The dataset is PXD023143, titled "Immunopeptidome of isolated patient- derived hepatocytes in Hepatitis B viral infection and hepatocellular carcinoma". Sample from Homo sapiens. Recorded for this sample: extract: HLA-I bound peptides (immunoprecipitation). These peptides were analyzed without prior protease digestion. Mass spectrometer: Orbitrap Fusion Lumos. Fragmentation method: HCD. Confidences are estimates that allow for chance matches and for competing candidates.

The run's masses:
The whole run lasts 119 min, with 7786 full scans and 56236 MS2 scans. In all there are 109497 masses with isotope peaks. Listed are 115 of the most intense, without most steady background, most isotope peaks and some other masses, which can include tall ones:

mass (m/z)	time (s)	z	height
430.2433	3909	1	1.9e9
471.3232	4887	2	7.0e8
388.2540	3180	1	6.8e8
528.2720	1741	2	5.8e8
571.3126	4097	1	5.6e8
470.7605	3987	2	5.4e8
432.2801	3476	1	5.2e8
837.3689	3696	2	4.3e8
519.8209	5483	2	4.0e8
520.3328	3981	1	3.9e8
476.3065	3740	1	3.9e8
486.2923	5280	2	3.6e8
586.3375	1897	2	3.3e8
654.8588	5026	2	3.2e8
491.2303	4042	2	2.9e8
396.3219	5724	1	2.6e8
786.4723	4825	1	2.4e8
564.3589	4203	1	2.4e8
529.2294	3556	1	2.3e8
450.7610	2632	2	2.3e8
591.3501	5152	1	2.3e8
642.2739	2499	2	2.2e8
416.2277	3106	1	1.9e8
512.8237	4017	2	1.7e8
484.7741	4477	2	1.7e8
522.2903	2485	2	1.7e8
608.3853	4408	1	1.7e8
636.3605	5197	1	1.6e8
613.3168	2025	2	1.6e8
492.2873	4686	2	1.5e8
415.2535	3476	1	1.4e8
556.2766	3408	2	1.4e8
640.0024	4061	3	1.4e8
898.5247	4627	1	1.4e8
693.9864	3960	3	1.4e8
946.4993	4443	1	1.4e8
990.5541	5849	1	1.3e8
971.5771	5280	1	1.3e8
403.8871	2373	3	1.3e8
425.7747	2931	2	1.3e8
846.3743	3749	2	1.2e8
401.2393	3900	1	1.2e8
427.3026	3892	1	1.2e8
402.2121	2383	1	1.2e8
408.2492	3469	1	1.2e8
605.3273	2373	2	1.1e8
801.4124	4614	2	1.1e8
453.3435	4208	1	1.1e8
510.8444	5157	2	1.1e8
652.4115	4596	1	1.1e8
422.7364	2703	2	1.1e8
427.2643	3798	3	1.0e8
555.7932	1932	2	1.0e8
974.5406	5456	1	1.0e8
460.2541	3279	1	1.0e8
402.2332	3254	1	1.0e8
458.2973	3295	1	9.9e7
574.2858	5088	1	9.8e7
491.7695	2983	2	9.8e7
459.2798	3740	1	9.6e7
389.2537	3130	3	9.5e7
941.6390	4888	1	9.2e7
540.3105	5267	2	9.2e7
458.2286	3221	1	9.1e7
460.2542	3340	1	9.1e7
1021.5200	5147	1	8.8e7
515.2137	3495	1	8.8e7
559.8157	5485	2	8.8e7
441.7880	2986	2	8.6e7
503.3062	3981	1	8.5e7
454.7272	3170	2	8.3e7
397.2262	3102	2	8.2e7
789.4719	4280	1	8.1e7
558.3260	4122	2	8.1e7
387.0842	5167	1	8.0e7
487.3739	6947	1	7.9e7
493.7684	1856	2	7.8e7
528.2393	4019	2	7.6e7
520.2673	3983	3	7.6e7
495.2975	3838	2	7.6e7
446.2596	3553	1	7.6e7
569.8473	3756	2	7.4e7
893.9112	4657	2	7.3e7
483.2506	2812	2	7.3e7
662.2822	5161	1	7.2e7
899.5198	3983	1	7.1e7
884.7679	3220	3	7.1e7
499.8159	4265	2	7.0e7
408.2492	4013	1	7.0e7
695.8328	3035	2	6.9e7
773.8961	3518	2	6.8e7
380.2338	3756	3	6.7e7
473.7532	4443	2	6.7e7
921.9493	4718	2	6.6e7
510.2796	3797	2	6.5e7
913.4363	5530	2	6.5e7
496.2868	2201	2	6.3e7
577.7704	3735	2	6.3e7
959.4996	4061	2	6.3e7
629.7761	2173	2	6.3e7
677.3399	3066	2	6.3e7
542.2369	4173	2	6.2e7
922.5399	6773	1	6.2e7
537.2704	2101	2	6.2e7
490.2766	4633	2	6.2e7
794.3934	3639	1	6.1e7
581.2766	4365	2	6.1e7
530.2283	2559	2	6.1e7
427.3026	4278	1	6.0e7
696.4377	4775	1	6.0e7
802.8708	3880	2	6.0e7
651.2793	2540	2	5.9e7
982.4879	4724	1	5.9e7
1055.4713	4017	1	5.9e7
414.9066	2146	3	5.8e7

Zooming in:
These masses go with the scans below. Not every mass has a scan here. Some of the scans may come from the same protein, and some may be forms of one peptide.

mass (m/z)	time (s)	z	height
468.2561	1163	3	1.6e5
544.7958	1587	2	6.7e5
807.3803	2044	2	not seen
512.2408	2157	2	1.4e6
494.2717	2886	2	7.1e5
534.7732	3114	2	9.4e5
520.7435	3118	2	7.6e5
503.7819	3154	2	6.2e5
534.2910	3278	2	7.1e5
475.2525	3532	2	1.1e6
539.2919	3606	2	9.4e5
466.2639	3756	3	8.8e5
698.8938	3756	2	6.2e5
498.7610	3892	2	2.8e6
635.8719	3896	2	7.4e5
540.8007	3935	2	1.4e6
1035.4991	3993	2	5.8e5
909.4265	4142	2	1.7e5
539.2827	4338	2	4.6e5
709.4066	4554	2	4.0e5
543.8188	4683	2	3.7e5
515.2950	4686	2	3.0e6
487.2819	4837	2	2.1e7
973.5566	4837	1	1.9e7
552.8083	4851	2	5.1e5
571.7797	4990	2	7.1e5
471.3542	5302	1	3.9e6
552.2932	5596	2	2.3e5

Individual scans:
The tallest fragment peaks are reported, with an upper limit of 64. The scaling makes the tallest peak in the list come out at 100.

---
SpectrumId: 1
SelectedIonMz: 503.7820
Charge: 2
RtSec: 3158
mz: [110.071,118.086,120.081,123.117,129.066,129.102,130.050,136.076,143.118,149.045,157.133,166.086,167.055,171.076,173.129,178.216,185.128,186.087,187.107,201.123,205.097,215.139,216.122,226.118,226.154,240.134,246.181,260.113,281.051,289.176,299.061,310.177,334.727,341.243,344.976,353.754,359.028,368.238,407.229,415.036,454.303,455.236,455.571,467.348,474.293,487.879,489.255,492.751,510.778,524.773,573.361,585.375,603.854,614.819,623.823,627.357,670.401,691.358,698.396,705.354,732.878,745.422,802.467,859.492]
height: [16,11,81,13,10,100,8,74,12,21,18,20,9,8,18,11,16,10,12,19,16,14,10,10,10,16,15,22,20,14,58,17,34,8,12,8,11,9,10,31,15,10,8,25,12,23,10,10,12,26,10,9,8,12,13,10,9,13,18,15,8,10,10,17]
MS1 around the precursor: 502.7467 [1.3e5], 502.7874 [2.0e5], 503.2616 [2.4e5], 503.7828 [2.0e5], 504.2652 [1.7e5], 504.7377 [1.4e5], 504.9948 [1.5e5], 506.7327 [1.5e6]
Explained peaks: y1 +V 118.09 | y2 +K 246.18 | y4 +VE 474.29 | y5 +V 573.36 | y7 +TQ 802.47 | y8 +G 859.49 | b2 +FG 205.10 | F immonium 120.08
Proposed peptide: FGTQVVEKV (very strong, 99%)
From: Complement C3 (C3, P01024)

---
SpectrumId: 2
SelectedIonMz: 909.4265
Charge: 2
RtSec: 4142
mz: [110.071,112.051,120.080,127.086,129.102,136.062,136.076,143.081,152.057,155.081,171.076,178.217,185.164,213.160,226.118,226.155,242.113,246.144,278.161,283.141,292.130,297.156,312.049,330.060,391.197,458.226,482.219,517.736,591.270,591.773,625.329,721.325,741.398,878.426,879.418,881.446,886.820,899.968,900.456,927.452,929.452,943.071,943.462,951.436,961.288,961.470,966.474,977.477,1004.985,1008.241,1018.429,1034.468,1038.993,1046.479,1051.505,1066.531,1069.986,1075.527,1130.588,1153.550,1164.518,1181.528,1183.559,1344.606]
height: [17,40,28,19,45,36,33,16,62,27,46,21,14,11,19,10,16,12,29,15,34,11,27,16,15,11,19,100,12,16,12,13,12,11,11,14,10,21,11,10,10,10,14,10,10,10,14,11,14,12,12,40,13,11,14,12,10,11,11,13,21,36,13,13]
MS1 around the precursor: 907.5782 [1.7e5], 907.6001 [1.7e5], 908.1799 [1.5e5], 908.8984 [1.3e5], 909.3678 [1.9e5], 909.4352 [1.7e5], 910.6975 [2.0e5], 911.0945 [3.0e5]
Explained peaks: no ion series assigned
Proposed peptide: none found

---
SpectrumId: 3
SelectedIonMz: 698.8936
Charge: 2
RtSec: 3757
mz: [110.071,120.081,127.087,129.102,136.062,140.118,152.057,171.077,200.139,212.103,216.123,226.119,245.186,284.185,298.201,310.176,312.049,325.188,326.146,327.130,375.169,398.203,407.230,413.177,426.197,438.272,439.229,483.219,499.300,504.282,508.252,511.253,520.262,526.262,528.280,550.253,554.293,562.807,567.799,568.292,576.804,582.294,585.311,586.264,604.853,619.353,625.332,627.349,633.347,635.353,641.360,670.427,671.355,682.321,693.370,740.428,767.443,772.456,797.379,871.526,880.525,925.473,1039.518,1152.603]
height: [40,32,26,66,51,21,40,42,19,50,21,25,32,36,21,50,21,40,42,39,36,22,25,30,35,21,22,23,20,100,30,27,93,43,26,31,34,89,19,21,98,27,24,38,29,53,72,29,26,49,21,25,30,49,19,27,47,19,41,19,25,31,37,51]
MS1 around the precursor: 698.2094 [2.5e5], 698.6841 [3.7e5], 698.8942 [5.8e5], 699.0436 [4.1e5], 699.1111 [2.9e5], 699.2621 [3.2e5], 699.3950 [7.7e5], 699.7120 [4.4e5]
Explained peaks: y2 +IL 245.19 | y7 772.46 | y8 +V 871.53 | y11^2 +HSL 604.85 | b3 +STH 326.15 | b4 +S 413.18 | b5 +L 526.26 | b6 +V 625.33 | b8 +GD 797.38 | b9 +K 925.47 | b10 +N 1039.52 | b10^2 520.26 | b11 +I 1152.60 | b11^2 576.80 | b12^2 +I 633.35 | b2-H2O 171.08 | b5-H2O 508.25 | b10-H2O^2 511.25 | b11-H2O^2 567.80 | b11-NH3^2 568.29 | internal-THSL 439.23 | H immonium 110.07
Proposed peptide: STHSLVGDKNIIL (very strong, 99%)
From: Threonine synthase-like 1 (THNSL1, Q8IYQ7)

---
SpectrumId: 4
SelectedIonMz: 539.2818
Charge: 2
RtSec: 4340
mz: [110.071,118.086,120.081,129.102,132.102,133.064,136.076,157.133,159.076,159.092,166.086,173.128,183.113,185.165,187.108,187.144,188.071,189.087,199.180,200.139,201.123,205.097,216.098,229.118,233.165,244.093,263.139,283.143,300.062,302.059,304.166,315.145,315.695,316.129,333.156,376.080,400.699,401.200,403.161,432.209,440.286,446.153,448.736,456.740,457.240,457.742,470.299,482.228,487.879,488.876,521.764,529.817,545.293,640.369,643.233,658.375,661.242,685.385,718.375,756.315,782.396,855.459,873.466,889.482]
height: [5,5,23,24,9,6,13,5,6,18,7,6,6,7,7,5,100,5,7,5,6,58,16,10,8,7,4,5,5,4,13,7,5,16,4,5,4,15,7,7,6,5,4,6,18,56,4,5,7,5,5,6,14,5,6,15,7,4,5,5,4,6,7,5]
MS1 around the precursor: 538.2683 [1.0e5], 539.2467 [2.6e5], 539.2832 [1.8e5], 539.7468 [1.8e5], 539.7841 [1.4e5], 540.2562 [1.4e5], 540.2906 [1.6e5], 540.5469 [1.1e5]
Explained peaks: y1 +W 205.10 | y2 +Q 333.16 | y7 889.48 | b2 +ST 189.09 | b4 +KD 432.21 | b5 +L 545.29 | b6 +L 658.38 | b8 +SQ 873.47 | y2-H2O 315.15 | y2-NH3 316.13 | y3-NH3 403.16 | b6-H2O 640.37 | b8-H2O 855.46 | internal-KDLL 470.30 | W immonium 159.09
Proposed peptide: STKDLLSQW (very strong, 99%)
From: Solute carrier family 25 member 35 (SLC25A35, Q3KQZ1)

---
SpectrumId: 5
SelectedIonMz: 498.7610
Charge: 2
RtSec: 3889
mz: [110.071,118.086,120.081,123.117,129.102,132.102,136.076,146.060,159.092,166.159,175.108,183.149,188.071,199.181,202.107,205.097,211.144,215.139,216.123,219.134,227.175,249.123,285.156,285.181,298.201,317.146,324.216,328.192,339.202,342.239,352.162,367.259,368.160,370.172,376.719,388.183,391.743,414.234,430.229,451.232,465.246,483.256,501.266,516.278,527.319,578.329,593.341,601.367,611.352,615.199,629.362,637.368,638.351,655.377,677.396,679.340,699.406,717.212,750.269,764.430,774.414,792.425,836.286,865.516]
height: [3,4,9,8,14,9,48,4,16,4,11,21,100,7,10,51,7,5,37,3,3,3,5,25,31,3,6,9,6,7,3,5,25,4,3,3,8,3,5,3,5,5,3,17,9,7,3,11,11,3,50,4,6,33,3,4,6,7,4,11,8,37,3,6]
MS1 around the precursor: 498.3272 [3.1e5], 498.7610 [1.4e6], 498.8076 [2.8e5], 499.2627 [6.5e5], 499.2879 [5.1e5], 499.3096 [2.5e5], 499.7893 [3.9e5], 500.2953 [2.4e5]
Explained peaks: y1 +W 205.10 | y2 +Y 368.16 | b6 516.28 | b7 +L 629.36 | b8 +Y 792.43 | b7-H2O 611.35 | b8-H2O 774.41 | a7 601.37 | a8 764.43 | internal-AGST 317.15 | Y immonium 136.08 | W immonium 159.09
Proposed peptide: KAGSTALYW (strong, 90%)
From: Osteoclast-stimulating factor 1 (OSTF1, Q92882)

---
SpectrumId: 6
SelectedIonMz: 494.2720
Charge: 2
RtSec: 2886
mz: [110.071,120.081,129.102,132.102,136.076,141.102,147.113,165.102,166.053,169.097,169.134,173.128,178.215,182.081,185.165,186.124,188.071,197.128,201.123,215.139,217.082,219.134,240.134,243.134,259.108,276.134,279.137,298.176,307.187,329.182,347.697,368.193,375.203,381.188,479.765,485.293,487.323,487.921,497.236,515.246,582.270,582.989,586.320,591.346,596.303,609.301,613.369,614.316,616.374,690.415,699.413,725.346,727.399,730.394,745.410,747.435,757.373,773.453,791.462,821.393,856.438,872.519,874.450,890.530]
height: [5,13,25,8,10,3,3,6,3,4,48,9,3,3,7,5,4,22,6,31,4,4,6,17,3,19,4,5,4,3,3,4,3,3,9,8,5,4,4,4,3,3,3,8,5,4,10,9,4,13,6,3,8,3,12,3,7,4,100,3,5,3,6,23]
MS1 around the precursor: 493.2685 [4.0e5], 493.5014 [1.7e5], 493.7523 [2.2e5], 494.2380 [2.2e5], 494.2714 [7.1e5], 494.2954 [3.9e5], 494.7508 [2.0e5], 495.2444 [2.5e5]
Explained peaks: y1 +L 132.10 | y5 487.32 | y7 +EE 745.41 | y8 +E 874.45 | b2 +LE 243.13 | b7 757.37 | b8 +V 856.44 | y7-H2O 727.40 | a2 215.14
Proposed peptide: LEEEGKAVL (moderate, 65%); else IEEKNELI (very weak, 30%)
Another sequence also explains some of the peaks.
From: Threonine synthase-like 1 (THNSL1, Q8IYQ7), if the peptide is right

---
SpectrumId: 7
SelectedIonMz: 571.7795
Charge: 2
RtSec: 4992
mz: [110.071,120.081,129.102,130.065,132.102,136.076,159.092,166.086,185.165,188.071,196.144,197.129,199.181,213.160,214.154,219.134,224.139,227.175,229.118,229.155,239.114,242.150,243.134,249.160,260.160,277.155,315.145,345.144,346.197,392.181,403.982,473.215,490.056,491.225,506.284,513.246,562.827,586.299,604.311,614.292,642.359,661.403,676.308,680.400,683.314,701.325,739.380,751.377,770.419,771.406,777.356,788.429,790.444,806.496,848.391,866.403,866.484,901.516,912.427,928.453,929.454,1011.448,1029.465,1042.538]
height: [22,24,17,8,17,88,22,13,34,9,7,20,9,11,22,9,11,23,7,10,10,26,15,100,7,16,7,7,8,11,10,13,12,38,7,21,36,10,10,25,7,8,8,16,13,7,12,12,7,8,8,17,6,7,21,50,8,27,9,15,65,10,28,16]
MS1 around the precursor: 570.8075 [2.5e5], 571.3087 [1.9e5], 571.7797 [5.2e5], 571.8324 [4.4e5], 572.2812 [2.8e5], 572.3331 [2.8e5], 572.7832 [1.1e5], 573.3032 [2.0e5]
Explained peaks: y1 +F 166.09 | y4 +HTS 491.23 | y5 +I 604.31 | y6 +F 751.38 | y7 +D 866.40 | y8 +Y 1029.47 | b2 +LY 277.16 | b3 +D 392.18 | y4-H2O 473.22 | y5-H2O 586.30 | y7-H2O 848.39 | y8-H2O 1011.45 | a2 249.16 | internal-HT 239.11 | internal-DFIH 513.25 | H immonium 110.07 | F immonium 120.08 | Y immonium 136.08
Proposed peptide: LYDFIHTSF (very strong, 99%)
From: DNA repair endonuclease XPF (ERCC4, Q92889)

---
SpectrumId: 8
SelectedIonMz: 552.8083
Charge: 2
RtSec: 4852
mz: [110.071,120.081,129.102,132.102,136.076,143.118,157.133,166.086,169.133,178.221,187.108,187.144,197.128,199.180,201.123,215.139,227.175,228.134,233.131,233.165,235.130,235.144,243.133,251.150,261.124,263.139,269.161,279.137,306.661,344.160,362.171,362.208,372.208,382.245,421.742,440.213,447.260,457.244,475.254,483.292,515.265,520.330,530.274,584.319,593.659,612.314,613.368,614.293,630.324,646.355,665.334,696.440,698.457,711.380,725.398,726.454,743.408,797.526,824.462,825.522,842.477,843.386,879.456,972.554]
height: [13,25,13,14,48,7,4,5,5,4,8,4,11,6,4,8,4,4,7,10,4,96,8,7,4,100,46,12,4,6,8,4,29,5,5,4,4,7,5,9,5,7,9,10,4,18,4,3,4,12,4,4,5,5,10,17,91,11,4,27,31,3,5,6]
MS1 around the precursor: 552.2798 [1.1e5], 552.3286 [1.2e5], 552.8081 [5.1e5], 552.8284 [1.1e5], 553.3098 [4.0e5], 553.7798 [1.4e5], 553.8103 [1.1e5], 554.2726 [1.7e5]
Explained peaks: y1 +L 132.10 | y2 +H 269.16 | y3 +I 382.25 | y4 +T 483.29 | y5 +Y 646.36 | y6 +P 743.41 | y6^2 372.21 | y7 +V 842.48 | y7^2 421.74 | b2 +YV 263.14 | b3 +V 362.21 | y2-H2O 251.15 | y6-H2O 725.40 | y7-H2O 824.46 | a2 235.14 | internal-VP-CO 169.13 | internal-TI-CO 187.14 | internal-VP 197.13 | internal-TI 215.14 | internal-PY-CO 233.13 | internal-PY 261.12 | internal-PYT-H2O 344.16 | internal-PYT 362.17 | internal-PYTI 475.25 | internal-PYTIH 612.31 | H immonium 110.07 | Y immonium 136.08
Proposed peptide: YVVPYTIHL (very strong, 99%)
From: Sister chromatid cohesion protein PDS5 homolog B (PDS5B, Q9NTI5)

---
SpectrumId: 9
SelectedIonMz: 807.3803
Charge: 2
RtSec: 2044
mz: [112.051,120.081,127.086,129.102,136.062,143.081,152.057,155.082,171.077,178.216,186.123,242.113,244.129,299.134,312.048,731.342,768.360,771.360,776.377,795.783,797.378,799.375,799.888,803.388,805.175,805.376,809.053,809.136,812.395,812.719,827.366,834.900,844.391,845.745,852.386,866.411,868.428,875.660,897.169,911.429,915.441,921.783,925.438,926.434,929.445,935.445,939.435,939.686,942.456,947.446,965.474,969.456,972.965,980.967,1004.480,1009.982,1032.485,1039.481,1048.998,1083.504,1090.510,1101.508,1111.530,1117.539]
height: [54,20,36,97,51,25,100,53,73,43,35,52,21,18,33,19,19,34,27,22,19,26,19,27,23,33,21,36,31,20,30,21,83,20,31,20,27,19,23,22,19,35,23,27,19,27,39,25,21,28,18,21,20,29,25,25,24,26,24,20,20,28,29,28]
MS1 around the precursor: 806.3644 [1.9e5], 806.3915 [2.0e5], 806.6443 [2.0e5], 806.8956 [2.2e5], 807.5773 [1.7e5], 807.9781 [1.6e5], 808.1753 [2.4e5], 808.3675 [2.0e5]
Explained peaks: no ion series assigned
Proposed peptide: no reliable match

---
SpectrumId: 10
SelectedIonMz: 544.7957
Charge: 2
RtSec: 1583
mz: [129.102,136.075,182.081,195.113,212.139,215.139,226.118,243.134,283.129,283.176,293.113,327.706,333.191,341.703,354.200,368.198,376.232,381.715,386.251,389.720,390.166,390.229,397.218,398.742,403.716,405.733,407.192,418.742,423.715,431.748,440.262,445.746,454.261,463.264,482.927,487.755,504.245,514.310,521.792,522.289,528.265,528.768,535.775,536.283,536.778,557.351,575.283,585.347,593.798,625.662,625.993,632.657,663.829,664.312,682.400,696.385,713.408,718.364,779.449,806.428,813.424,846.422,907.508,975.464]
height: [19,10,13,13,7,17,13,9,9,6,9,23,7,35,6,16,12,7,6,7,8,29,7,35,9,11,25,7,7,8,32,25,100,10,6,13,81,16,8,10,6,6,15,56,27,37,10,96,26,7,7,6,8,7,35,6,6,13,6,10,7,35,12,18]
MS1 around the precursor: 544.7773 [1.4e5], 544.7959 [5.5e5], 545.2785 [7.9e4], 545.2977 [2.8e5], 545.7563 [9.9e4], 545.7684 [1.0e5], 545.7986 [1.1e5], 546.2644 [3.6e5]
Explained peaks: y1 +Y 182.08 | y3 +PQ 407.19 | y4 +P 504.25 | y5 +A 575.28 | b3 +RTK 386.25 | b4 +Q 514.31 | b5 +A 585.35 | b6 +P 682.40 | b6^2 341.70 | b7 +P 779.45 | b7^2 390.23 | b8 +Q 907.51 | b8^2 454.26 | y2-NH3 293.11 | y3-NH3 390.17 | b6-NH3^2 333.19 | b7-NH3^2 381.72 | b8-NH3^2 445.75 | a5 557.35 | p-NH3^2 536.28 | internal-PP 195.11 | internal-PQ 226.12 | Y immonium 136.08
Proposed peptide: RTKQAPPQY (very strong, 99%)
From: Multivesicular body subunit 12B (MVB12B, Q9H7P6)

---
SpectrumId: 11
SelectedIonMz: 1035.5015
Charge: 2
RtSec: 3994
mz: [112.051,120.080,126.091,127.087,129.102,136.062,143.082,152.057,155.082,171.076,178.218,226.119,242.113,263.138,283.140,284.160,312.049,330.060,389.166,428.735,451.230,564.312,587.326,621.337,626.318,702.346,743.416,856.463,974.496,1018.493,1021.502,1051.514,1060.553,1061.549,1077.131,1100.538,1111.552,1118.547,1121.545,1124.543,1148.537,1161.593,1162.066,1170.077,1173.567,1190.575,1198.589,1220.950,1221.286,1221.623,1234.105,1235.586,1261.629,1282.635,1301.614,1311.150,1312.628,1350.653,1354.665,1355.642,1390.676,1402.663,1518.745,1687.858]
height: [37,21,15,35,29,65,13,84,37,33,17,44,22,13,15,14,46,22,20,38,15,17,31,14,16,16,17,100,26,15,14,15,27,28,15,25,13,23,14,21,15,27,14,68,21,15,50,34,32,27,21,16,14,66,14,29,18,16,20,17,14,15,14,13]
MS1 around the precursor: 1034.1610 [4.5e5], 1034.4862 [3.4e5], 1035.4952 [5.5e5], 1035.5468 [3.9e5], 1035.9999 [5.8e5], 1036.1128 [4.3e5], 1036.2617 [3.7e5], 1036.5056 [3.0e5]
Explained peaks: no ion series assigned
Proposed peptide: none found

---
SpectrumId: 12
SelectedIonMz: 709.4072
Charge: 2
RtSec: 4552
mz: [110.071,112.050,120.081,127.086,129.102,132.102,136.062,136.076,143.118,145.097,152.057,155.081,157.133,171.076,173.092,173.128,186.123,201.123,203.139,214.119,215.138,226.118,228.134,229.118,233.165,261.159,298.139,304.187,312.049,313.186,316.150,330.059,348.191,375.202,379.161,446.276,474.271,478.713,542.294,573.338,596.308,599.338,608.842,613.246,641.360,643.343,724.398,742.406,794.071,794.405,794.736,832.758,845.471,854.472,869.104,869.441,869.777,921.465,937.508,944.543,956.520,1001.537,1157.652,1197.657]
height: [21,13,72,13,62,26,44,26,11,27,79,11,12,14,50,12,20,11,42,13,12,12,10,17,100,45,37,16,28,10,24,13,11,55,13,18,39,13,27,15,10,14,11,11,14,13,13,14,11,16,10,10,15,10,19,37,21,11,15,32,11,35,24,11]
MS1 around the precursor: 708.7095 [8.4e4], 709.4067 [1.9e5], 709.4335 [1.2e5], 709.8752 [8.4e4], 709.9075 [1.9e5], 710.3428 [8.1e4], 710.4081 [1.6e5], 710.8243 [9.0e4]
Explained peaks: y1 +L 132.10 | y2 +A 203.14 | y3 +T 304.19 | y8 845.47 | y9 +V 944.54 | y11 +NV 1157.65 | b2 +FI 261.16 | b3 +N 375.20 | b4 +V 474.27 | b5 +V 573.34 | b9 1001.54 | b11-H2O 1197.66 | b11-H2O^2 599.34 | a2 233.17 | a4 446.28 | internal-NVV 313.19 | F immonium 120.08
Proposed peptide: FINVVKNEGITAL (very strong, 99%)
From: Mitochondrial ornithine transporter 1 (SLC25A15, Q9Y619)

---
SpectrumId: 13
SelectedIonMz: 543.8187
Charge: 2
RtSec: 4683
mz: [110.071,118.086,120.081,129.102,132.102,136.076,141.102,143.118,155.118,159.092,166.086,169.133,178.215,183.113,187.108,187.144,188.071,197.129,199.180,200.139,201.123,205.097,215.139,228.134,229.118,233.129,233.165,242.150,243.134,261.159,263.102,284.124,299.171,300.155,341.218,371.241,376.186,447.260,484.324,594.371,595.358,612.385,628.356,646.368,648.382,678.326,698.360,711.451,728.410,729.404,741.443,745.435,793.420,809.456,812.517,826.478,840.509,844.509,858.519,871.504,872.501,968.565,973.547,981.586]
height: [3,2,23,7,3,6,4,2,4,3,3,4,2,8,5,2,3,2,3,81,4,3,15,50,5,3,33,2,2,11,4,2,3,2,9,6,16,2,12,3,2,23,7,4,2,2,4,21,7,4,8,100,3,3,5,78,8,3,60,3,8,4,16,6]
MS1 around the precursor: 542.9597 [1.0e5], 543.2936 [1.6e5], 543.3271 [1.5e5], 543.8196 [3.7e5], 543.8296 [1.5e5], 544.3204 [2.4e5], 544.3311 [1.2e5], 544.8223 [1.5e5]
Explained peaks: y1 +V 118.09 | y2 +P 215.14 | y3 +R 371.24 | y4 +L 484.32 | y5 +Q 612.39 | y6 +V 711.45 | y7 +D 826.48 | y8 +F 973.55 | b2 +LF 261.16 | b3 +D 376.19 | b7 872.50 | y2-H2O 197.13 | y5-NH3 595.36 | y7-NH3 809.46 | a2 233.17 | a7 844.51 | F immonium 120.08
Proposed peptide: LFDVQLRPV (very strong, 99%)
From: Microsomal triglyceride transfer protein large subunit (MTTP, P55157)
Likely co-fragmented peptide: NIIPRFVQV (2+, m/z 543.33): b2 228.13 | b3 341.22 | b5 594.37 | y5 648.38 | b6 741.44 | y6 745.44 | b7 840.51 | y7 858.52 | b8 968.57

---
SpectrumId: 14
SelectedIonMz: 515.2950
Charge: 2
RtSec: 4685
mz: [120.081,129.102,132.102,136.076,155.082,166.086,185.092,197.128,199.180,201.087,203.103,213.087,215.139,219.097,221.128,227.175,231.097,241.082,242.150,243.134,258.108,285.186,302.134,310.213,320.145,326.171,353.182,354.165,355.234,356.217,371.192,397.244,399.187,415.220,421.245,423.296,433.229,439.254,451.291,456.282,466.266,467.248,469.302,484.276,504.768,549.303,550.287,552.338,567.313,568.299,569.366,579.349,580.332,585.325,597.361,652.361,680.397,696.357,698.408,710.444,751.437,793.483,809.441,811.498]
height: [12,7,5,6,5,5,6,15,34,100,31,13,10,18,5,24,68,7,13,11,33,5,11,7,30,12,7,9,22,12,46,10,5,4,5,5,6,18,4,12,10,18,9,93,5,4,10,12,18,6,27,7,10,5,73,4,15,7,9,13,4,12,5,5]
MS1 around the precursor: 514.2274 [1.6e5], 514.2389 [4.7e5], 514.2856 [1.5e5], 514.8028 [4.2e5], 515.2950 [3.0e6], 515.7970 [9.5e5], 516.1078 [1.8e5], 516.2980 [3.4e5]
Explained peaks: y2 +EA 219.10 | y3 +T 320.15 | y4 +L 433.23 | b2 +EL 243.13 | b3 +Q 371.19 | b4 +I 484.28 | b5 +L 597.36 | b6 +L 710.44 | b7 +T 811.50 | y2-H2O 201.09 | y3-H2O 302.13 | y4-H2O 415.22 | b3-H2O 353.18 | b3-NH3 354.17 | b4-H2O 466.27 | b4-NH3 467.25 | b5-H2O 579.35 | b5-NH3 580.33 | b7-H2O 793.48 | a2 215.14 | a4 456.28 | a5 569.37 | internal-IL-CO 199.18 | internal-TE-CO 203.10 | internal-TE-H2O 213.09 | internal-IL 227.18 | internal-TE 231.10 | internal-LQ 242.15 | internal-LQI 355.23
Proposed peptide: ELQILLTEA (strong, 95%)
From: Nesprin-1 (SYNE1, Q8NF91)

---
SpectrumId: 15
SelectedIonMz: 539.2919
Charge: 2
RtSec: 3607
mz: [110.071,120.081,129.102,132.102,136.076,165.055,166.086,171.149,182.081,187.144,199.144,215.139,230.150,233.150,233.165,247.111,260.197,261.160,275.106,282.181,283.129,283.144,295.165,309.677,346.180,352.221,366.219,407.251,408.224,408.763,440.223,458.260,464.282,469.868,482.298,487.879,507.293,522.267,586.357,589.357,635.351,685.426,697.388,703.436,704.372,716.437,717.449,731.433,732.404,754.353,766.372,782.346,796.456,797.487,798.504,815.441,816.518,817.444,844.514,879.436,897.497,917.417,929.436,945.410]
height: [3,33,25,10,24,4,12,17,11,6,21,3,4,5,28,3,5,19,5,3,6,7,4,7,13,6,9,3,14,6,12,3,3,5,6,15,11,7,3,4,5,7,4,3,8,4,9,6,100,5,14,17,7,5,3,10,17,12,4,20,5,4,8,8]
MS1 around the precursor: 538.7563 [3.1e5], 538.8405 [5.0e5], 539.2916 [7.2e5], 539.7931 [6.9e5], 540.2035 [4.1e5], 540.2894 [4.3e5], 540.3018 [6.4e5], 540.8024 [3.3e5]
Explained peaks: y1 +F 166.09 | y4 +ARE 522.27 | y5 +I 635.35 | y6 +P 732.40 | y7 +M[+15.9949] 879.44 | y7^2 440.22 | b2 +VV 199.14 | b3 +M[+15.9949] 346.18 | y7-CH4SO 815.44 | y7-CH4SO^2 408.22 | b3-CH4SO 282.18 | a2 171.15 | p-CH4SO^2 507.29 | F immonium 120.08
Proposed peptide: VVM[+15.9949]PIAREF (very strong, 99%)
From: Histone deacetylase 7 (HDAC7, Q8WUI4)

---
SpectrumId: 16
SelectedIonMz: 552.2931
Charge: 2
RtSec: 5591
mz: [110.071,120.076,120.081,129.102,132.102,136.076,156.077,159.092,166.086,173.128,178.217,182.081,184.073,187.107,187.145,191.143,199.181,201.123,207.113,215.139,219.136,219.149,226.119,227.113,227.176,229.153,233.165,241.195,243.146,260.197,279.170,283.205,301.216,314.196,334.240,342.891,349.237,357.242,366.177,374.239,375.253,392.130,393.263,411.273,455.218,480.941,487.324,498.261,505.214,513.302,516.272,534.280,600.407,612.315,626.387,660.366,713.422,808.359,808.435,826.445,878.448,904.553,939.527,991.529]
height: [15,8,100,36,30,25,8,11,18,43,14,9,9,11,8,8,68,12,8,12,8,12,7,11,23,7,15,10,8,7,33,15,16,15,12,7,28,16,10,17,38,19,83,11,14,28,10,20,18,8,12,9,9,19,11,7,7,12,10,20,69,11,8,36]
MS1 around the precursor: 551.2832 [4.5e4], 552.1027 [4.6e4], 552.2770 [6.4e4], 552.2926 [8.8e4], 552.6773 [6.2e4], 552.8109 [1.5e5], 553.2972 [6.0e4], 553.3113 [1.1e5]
Explained peaks: no ion series assigned
Proposed peptide: unidentified

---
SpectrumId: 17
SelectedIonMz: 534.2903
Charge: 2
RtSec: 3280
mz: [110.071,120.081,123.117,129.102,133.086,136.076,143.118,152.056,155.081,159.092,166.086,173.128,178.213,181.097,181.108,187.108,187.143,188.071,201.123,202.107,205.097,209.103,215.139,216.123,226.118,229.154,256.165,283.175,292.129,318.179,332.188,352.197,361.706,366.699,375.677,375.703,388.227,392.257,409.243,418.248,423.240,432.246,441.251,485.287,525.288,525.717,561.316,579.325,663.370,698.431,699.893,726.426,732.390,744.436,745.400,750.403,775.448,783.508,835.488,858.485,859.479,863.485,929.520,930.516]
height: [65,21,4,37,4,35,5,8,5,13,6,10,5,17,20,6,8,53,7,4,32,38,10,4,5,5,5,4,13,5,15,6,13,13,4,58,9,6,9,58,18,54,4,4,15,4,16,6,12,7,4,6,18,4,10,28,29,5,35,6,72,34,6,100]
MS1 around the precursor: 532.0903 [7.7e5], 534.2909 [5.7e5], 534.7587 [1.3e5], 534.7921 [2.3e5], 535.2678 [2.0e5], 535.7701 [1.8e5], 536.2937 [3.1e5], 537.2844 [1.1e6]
Explained peaks: y1 +W 205.10 | y2 +I 318.18 | y7 859.48 | y8 +A 930.52 | b2 +HA 209.10 | b6 663.37 | b6^2 332.19 | b7 +S 750.40 | b7^2 375.70 | b8 +I 863.49 | b8^2 432.25 | b7-H2O 732.39 | b7-H2O^2 366.70 | b8-H2O^2 423.24 | a2 181.11 | a8 835.49 | p-H2O^2 525.29 | internal-SI-CO 173.13 | internal-SI 201.12 | internal-RIQS 485.29 | H immonium 110.07 | W immonium 159.09
Proposed peptide: HAGRIQSIW (very strong, 99%)
From: Histone deacetylase 7 (HDAC7, Q8WUI4) (or a close relative)

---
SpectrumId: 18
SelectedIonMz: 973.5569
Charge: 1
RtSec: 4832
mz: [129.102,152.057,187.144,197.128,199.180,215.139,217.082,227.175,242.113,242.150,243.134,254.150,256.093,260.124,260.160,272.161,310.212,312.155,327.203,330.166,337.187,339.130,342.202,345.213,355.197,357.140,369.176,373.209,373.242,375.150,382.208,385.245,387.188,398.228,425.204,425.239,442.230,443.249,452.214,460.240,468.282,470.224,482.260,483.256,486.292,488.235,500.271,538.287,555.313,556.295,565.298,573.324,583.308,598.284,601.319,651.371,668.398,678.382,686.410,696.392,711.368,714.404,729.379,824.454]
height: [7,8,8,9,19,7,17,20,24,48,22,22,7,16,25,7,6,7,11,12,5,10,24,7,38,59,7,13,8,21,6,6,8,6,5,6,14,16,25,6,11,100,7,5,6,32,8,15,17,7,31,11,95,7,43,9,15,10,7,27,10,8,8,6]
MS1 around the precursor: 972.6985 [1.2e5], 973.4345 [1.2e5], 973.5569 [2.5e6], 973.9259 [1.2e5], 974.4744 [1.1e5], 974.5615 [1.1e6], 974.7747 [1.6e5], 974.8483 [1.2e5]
Explained peaks: y2 +QL 260.16 | y3 +I 373.24 | b2 +IL 227.18 | b3 +D 342.20 | b4 +T 443.25 | b5 +G 500.27 | b6 +T 601.32 | b7 +I 714.40 | y2-H2O 242.15 | y7-H2O 729.38 | b4-H2O 425.24 | b5-H2O 482.26 | b6-H2O 583.31 | b7-H2O 696.39 | b8-H2O 824.45 | a2 199.18 | a6 573.32 | a7 686.41 | internal-TGT-H2O 242.11 | internal-GTI-H2O 254.15 | internal-TGT 260.12 | internal-GTI 272.16 | internal-LDT-H2O 312.16 | internal-LDT 330.17 | internal-TGTI 373.21 | internal-DTGT 375.15 | internal-LDTG 387.19
Proposed peptide: ILDTGTIQL (very strong, 99%)
From: N-acetyltransferase 8 (NAT8, Q9UHE5)

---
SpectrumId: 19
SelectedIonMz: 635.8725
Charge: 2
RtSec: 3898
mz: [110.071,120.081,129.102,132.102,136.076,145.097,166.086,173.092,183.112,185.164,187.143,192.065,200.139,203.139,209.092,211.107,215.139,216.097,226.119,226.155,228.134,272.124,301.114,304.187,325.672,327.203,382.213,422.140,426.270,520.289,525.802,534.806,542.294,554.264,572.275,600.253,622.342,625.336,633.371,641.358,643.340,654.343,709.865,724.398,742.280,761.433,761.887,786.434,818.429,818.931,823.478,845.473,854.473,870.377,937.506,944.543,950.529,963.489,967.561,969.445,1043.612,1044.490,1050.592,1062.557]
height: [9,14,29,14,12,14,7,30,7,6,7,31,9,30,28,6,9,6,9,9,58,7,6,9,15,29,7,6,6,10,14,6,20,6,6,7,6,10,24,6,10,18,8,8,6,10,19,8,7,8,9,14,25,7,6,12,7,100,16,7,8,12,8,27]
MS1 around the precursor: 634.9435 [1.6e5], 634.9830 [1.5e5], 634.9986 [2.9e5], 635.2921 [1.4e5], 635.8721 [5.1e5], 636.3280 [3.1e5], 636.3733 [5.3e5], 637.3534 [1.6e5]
Against scan 12, this peptide measures about 147.07 Da lighter. Recurring here: that scan's y1, y2, y3, y8 and y9. Moved by the same mass: that scan's b3 to 228.13 (b2 here), b4 to 327.20 (b3 here), b5 to 426.27 (b4 here), b9 to 854.47 (b8 here).
Explained peaks: y1 +L 132.10 | y2 +A 203.14 | y3 +T 304.19 | y8 845.47 | y9 +V 944.54 | y10 +V 1043.61 | b2 +IN 228.13 | b3 +V 327.20 | b4 +V 426.27 | b8 854.47 | b9 +I 967.56 | b10^2 +T 534.81 | b2-NH3 211.11 | b9-NH3 950.53 | b10-H2O 1050.59 | b10-H2O^2 525.80 | a2 200.14 | internal-NEG 301.11
Proposed peptide: INVVKNEGITAL (very strong, 99%)
From: Mitochondrial ornithine transporter 1 (SLC25A15, Q9Y619)

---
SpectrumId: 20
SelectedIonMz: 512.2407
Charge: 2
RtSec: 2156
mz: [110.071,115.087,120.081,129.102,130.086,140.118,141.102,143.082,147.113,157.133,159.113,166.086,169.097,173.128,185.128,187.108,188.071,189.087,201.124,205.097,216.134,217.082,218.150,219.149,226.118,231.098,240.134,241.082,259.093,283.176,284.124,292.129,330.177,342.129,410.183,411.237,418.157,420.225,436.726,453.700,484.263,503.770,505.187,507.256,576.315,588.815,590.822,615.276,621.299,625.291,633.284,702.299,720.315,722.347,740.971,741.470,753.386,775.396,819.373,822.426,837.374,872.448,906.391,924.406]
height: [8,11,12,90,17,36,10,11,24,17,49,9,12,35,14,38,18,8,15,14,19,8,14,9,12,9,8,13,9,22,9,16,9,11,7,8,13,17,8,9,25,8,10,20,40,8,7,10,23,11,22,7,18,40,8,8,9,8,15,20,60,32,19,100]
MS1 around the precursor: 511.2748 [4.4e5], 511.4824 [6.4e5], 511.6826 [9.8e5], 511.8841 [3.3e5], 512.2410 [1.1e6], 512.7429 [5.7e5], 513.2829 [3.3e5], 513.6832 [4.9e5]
Explained peaks: y1 +W 205.10 | y2 +S 292.13 | y3 +K 420.23 | y4 +S 507.26 | y5 +N 621.30 | y6 +T 722.35 | y7 +D 837.37 | y8 +S 924.41 | b2 +VS 187.11 | y7-H2O^2 410.18 | y8-H2O 906.39 | y8-H2O^2 453.70 | b2-H2O 169.10 | b3-H2O 284.12 | a2 159.11 | internal-NSK 330.18 | internal-SDTN 418.16
Proposed peptide: VSDTNSKSW (very strong, 99%)
From: Ubiquitin-conjugating enzyme E2 variant 3 (UEVLD, Q8IX04)

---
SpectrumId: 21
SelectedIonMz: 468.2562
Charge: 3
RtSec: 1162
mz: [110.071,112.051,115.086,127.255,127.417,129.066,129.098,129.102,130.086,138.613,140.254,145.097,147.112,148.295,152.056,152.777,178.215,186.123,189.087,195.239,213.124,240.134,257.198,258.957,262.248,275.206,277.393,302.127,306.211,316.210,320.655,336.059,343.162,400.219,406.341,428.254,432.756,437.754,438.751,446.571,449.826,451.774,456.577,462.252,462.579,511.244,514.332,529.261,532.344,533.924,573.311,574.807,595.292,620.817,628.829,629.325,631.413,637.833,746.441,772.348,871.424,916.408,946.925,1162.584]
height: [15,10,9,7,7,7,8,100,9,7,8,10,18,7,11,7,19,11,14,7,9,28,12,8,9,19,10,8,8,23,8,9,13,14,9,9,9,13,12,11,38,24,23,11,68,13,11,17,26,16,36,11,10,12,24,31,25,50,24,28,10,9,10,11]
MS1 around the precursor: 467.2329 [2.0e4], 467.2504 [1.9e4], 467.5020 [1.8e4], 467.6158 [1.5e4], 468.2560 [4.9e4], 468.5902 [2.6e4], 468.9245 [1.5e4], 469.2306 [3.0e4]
Explained peaks: y1 +K 147.11 | y2 +K 275.21 | y4 +EK 532.34 | y5 +V 631.41 | y5^2 316.21 | y6 +D 746.44 | y7^2 +Q 437.75 | y10^2 +AAE 573.31 | y11^2 +E 637.83 | b4 400.22 | b5 +E 529.26 | b7 +QD 772.35 | b8 +V 871.42 | b11^2 +EKK 628.83 | y1-H2O 129.10 | y1-NH3 130.09 | y2-H2O 257.20 | y4-H2O 514.33 | y11-NH3^2 629.33 | b2-H2O 240.13 | p-H2O^3 462.25 | p-NH3^3 462.58 | internal-QDV 343.16
Proposed peptide: KEAAEQDVEKKK (very strong, 99%)
From: Large ribosomal subunit protein eL13 (RPL13, P26373)

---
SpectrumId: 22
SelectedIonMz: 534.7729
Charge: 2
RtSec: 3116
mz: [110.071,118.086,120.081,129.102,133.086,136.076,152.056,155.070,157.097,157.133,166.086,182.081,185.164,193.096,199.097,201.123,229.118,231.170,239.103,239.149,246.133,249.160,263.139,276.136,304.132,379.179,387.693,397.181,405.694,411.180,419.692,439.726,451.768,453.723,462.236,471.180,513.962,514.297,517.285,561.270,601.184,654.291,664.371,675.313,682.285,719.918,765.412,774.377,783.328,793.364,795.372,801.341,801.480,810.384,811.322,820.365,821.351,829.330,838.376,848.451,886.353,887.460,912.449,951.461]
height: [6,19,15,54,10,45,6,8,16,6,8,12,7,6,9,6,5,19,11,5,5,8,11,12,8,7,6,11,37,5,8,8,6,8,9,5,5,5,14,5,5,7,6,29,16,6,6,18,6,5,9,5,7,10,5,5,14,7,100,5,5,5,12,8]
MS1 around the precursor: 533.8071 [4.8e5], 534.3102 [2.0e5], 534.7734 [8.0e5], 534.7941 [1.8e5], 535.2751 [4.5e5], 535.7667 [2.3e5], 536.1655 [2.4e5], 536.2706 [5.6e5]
Explained peaks: y1 +V 118.09 | y2 +L 231.17 | y6 765.41 | y7 +M[+15.9949] 912.45 | b2 +GV 157.10 | b3 +M[+15.9949] 304.13 | b5 +KE 561.27 | b6 +N 675.31 | b7 +Y 838.38 | b7^2 419.69 | b8 +L 951.46 | y7-CH4SO 848.45 | b7-CH4SO 774.38 | b7-H2O 820.37 | b7-NH3 821.35 | b7-NH3^2 411.18 | b8-CH4SO 887.46 | a2 129.10 | a3 276.14 | a7 810.38 | Y immonium 136.08
Proposed peptide: GVM[+15.9949]KENYLV (very strong, 99%)
From: Transient receptor potential cation channel subfamily M member 8 (TRPM8, Q7Z2W7)

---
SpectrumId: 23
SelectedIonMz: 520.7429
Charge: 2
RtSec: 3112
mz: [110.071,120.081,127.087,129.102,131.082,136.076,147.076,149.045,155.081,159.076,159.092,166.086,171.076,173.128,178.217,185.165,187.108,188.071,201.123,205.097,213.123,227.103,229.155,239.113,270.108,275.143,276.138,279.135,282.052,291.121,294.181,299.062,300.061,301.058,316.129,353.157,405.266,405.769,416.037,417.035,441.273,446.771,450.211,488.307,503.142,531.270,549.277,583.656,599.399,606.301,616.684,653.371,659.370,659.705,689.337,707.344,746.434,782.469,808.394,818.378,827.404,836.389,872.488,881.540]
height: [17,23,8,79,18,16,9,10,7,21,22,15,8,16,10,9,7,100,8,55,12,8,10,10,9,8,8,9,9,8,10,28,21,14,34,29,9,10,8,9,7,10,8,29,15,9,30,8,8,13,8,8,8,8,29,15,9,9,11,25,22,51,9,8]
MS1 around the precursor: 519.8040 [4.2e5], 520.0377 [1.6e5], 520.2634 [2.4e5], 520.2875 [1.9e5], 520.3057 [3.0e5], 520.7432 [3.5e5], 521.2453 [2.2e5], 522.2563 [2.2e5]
Explained peaks: y1 +W 205.10 | b2 +HT 239.11 | b3 +N 353.16 | b4 +P 450.21 | b5 +V 549.28 | b5^2 275.14 | b6 +G 606.30 | b7 +T 707.34 | b8 +E 836.39 | y2-H2O 316.13 | b5-H2O 531.27 | b7-H2O 689.34 | b8-H2O 818.38 | a8 808.39 | H immonium 110.07 | W immonium 159.09
Proposed peptide: HTNPVGTEW (very strong, 99%)
From: S-adenosyl-L-methionine-dependent tRNA 4-demethylwyosine synthase TYW1 (TYW1, Q9NV66)

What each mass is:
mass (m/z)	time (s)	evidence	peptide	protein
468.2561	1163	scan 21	KEAAEQDVEKKK	RPL13
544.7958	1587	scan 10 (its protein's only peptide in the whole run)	RTKQAPPQY	MVB12B (rests on one peptide)
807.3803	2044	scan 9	unassigned	-
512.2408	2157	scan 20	VSDTNSKSW	UEVLD
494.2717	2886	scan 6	LEEEGKAVL (uncertain)	THNSL1, if the peptide is right
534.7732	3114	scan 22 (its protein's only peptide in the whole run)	GVM[+15.9949]KENYLV	TRPM8 (rests on one peptide)
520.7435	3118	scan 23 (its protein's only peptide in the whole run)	HTNPVGTEW	TYW1 (rests on one peptide)
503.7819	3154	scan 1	FGTQVVEKV	C3
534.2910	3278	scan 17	HAGRIQSIW	HDAC7 (or a close relative)
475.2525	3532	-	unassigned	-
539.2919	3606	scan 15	VVM[+15.9949]PIAREF	HDAC7
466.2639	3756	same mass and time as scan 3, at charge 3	STHSLVGDKNIIL	THNSL1
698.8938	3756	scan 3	STHSLVGDKNIIL	THNSL1
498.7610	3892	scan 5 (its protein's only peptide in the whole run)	KAGSTALYW	OSTF1 (rests on one peptide)
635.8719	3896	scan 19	INVVKNEGITAL	SLC25A15
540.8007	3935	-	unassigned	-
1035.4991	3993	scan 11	unassigned	-
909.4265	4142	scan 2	unassigned	-
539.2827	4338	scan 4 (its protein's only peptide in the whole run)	STKDLLSQW	SLC25A35 (rests on one peptide)
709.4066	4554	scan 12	FINVVKNEGITAL	SLC25A15
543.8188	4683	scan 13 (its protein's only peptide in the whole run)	LFDVQLRPV	MTTP (rests on one peptide)
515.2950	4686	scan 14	ELQILLTEA	SYNE1
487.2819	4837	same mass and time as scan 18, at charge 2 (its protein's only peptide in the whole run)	ILDTGTIQL	NAT8 (rests on one peptide)
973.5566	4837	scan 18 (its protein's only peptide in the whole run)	ILDTGTIQL	NAT8 (rests on one peptide)
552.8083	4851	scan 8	YVVPYTIHL	PDS5B
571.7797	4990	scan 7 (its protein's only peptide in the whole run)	LYDFIHTSF	ERCC4 (rests on one peptide)
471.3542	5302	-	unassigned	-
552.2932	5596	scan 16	unassigned	-

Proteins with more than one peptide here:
- Scans 12 and 19: 2 peptides of Mitochondrial ornithine transporter 1 (SLC25A15, Q9Y619). These scans cover residues 253-265 of its 301 residues.
- Scans 15 and 17: 2 peptides of Histone deacetylase 7 (HDAC7, Q8WUI4). These scans cover residues 544-552 and 781-789 of its 952 residues. 1 of the peptides could also come from a close relative.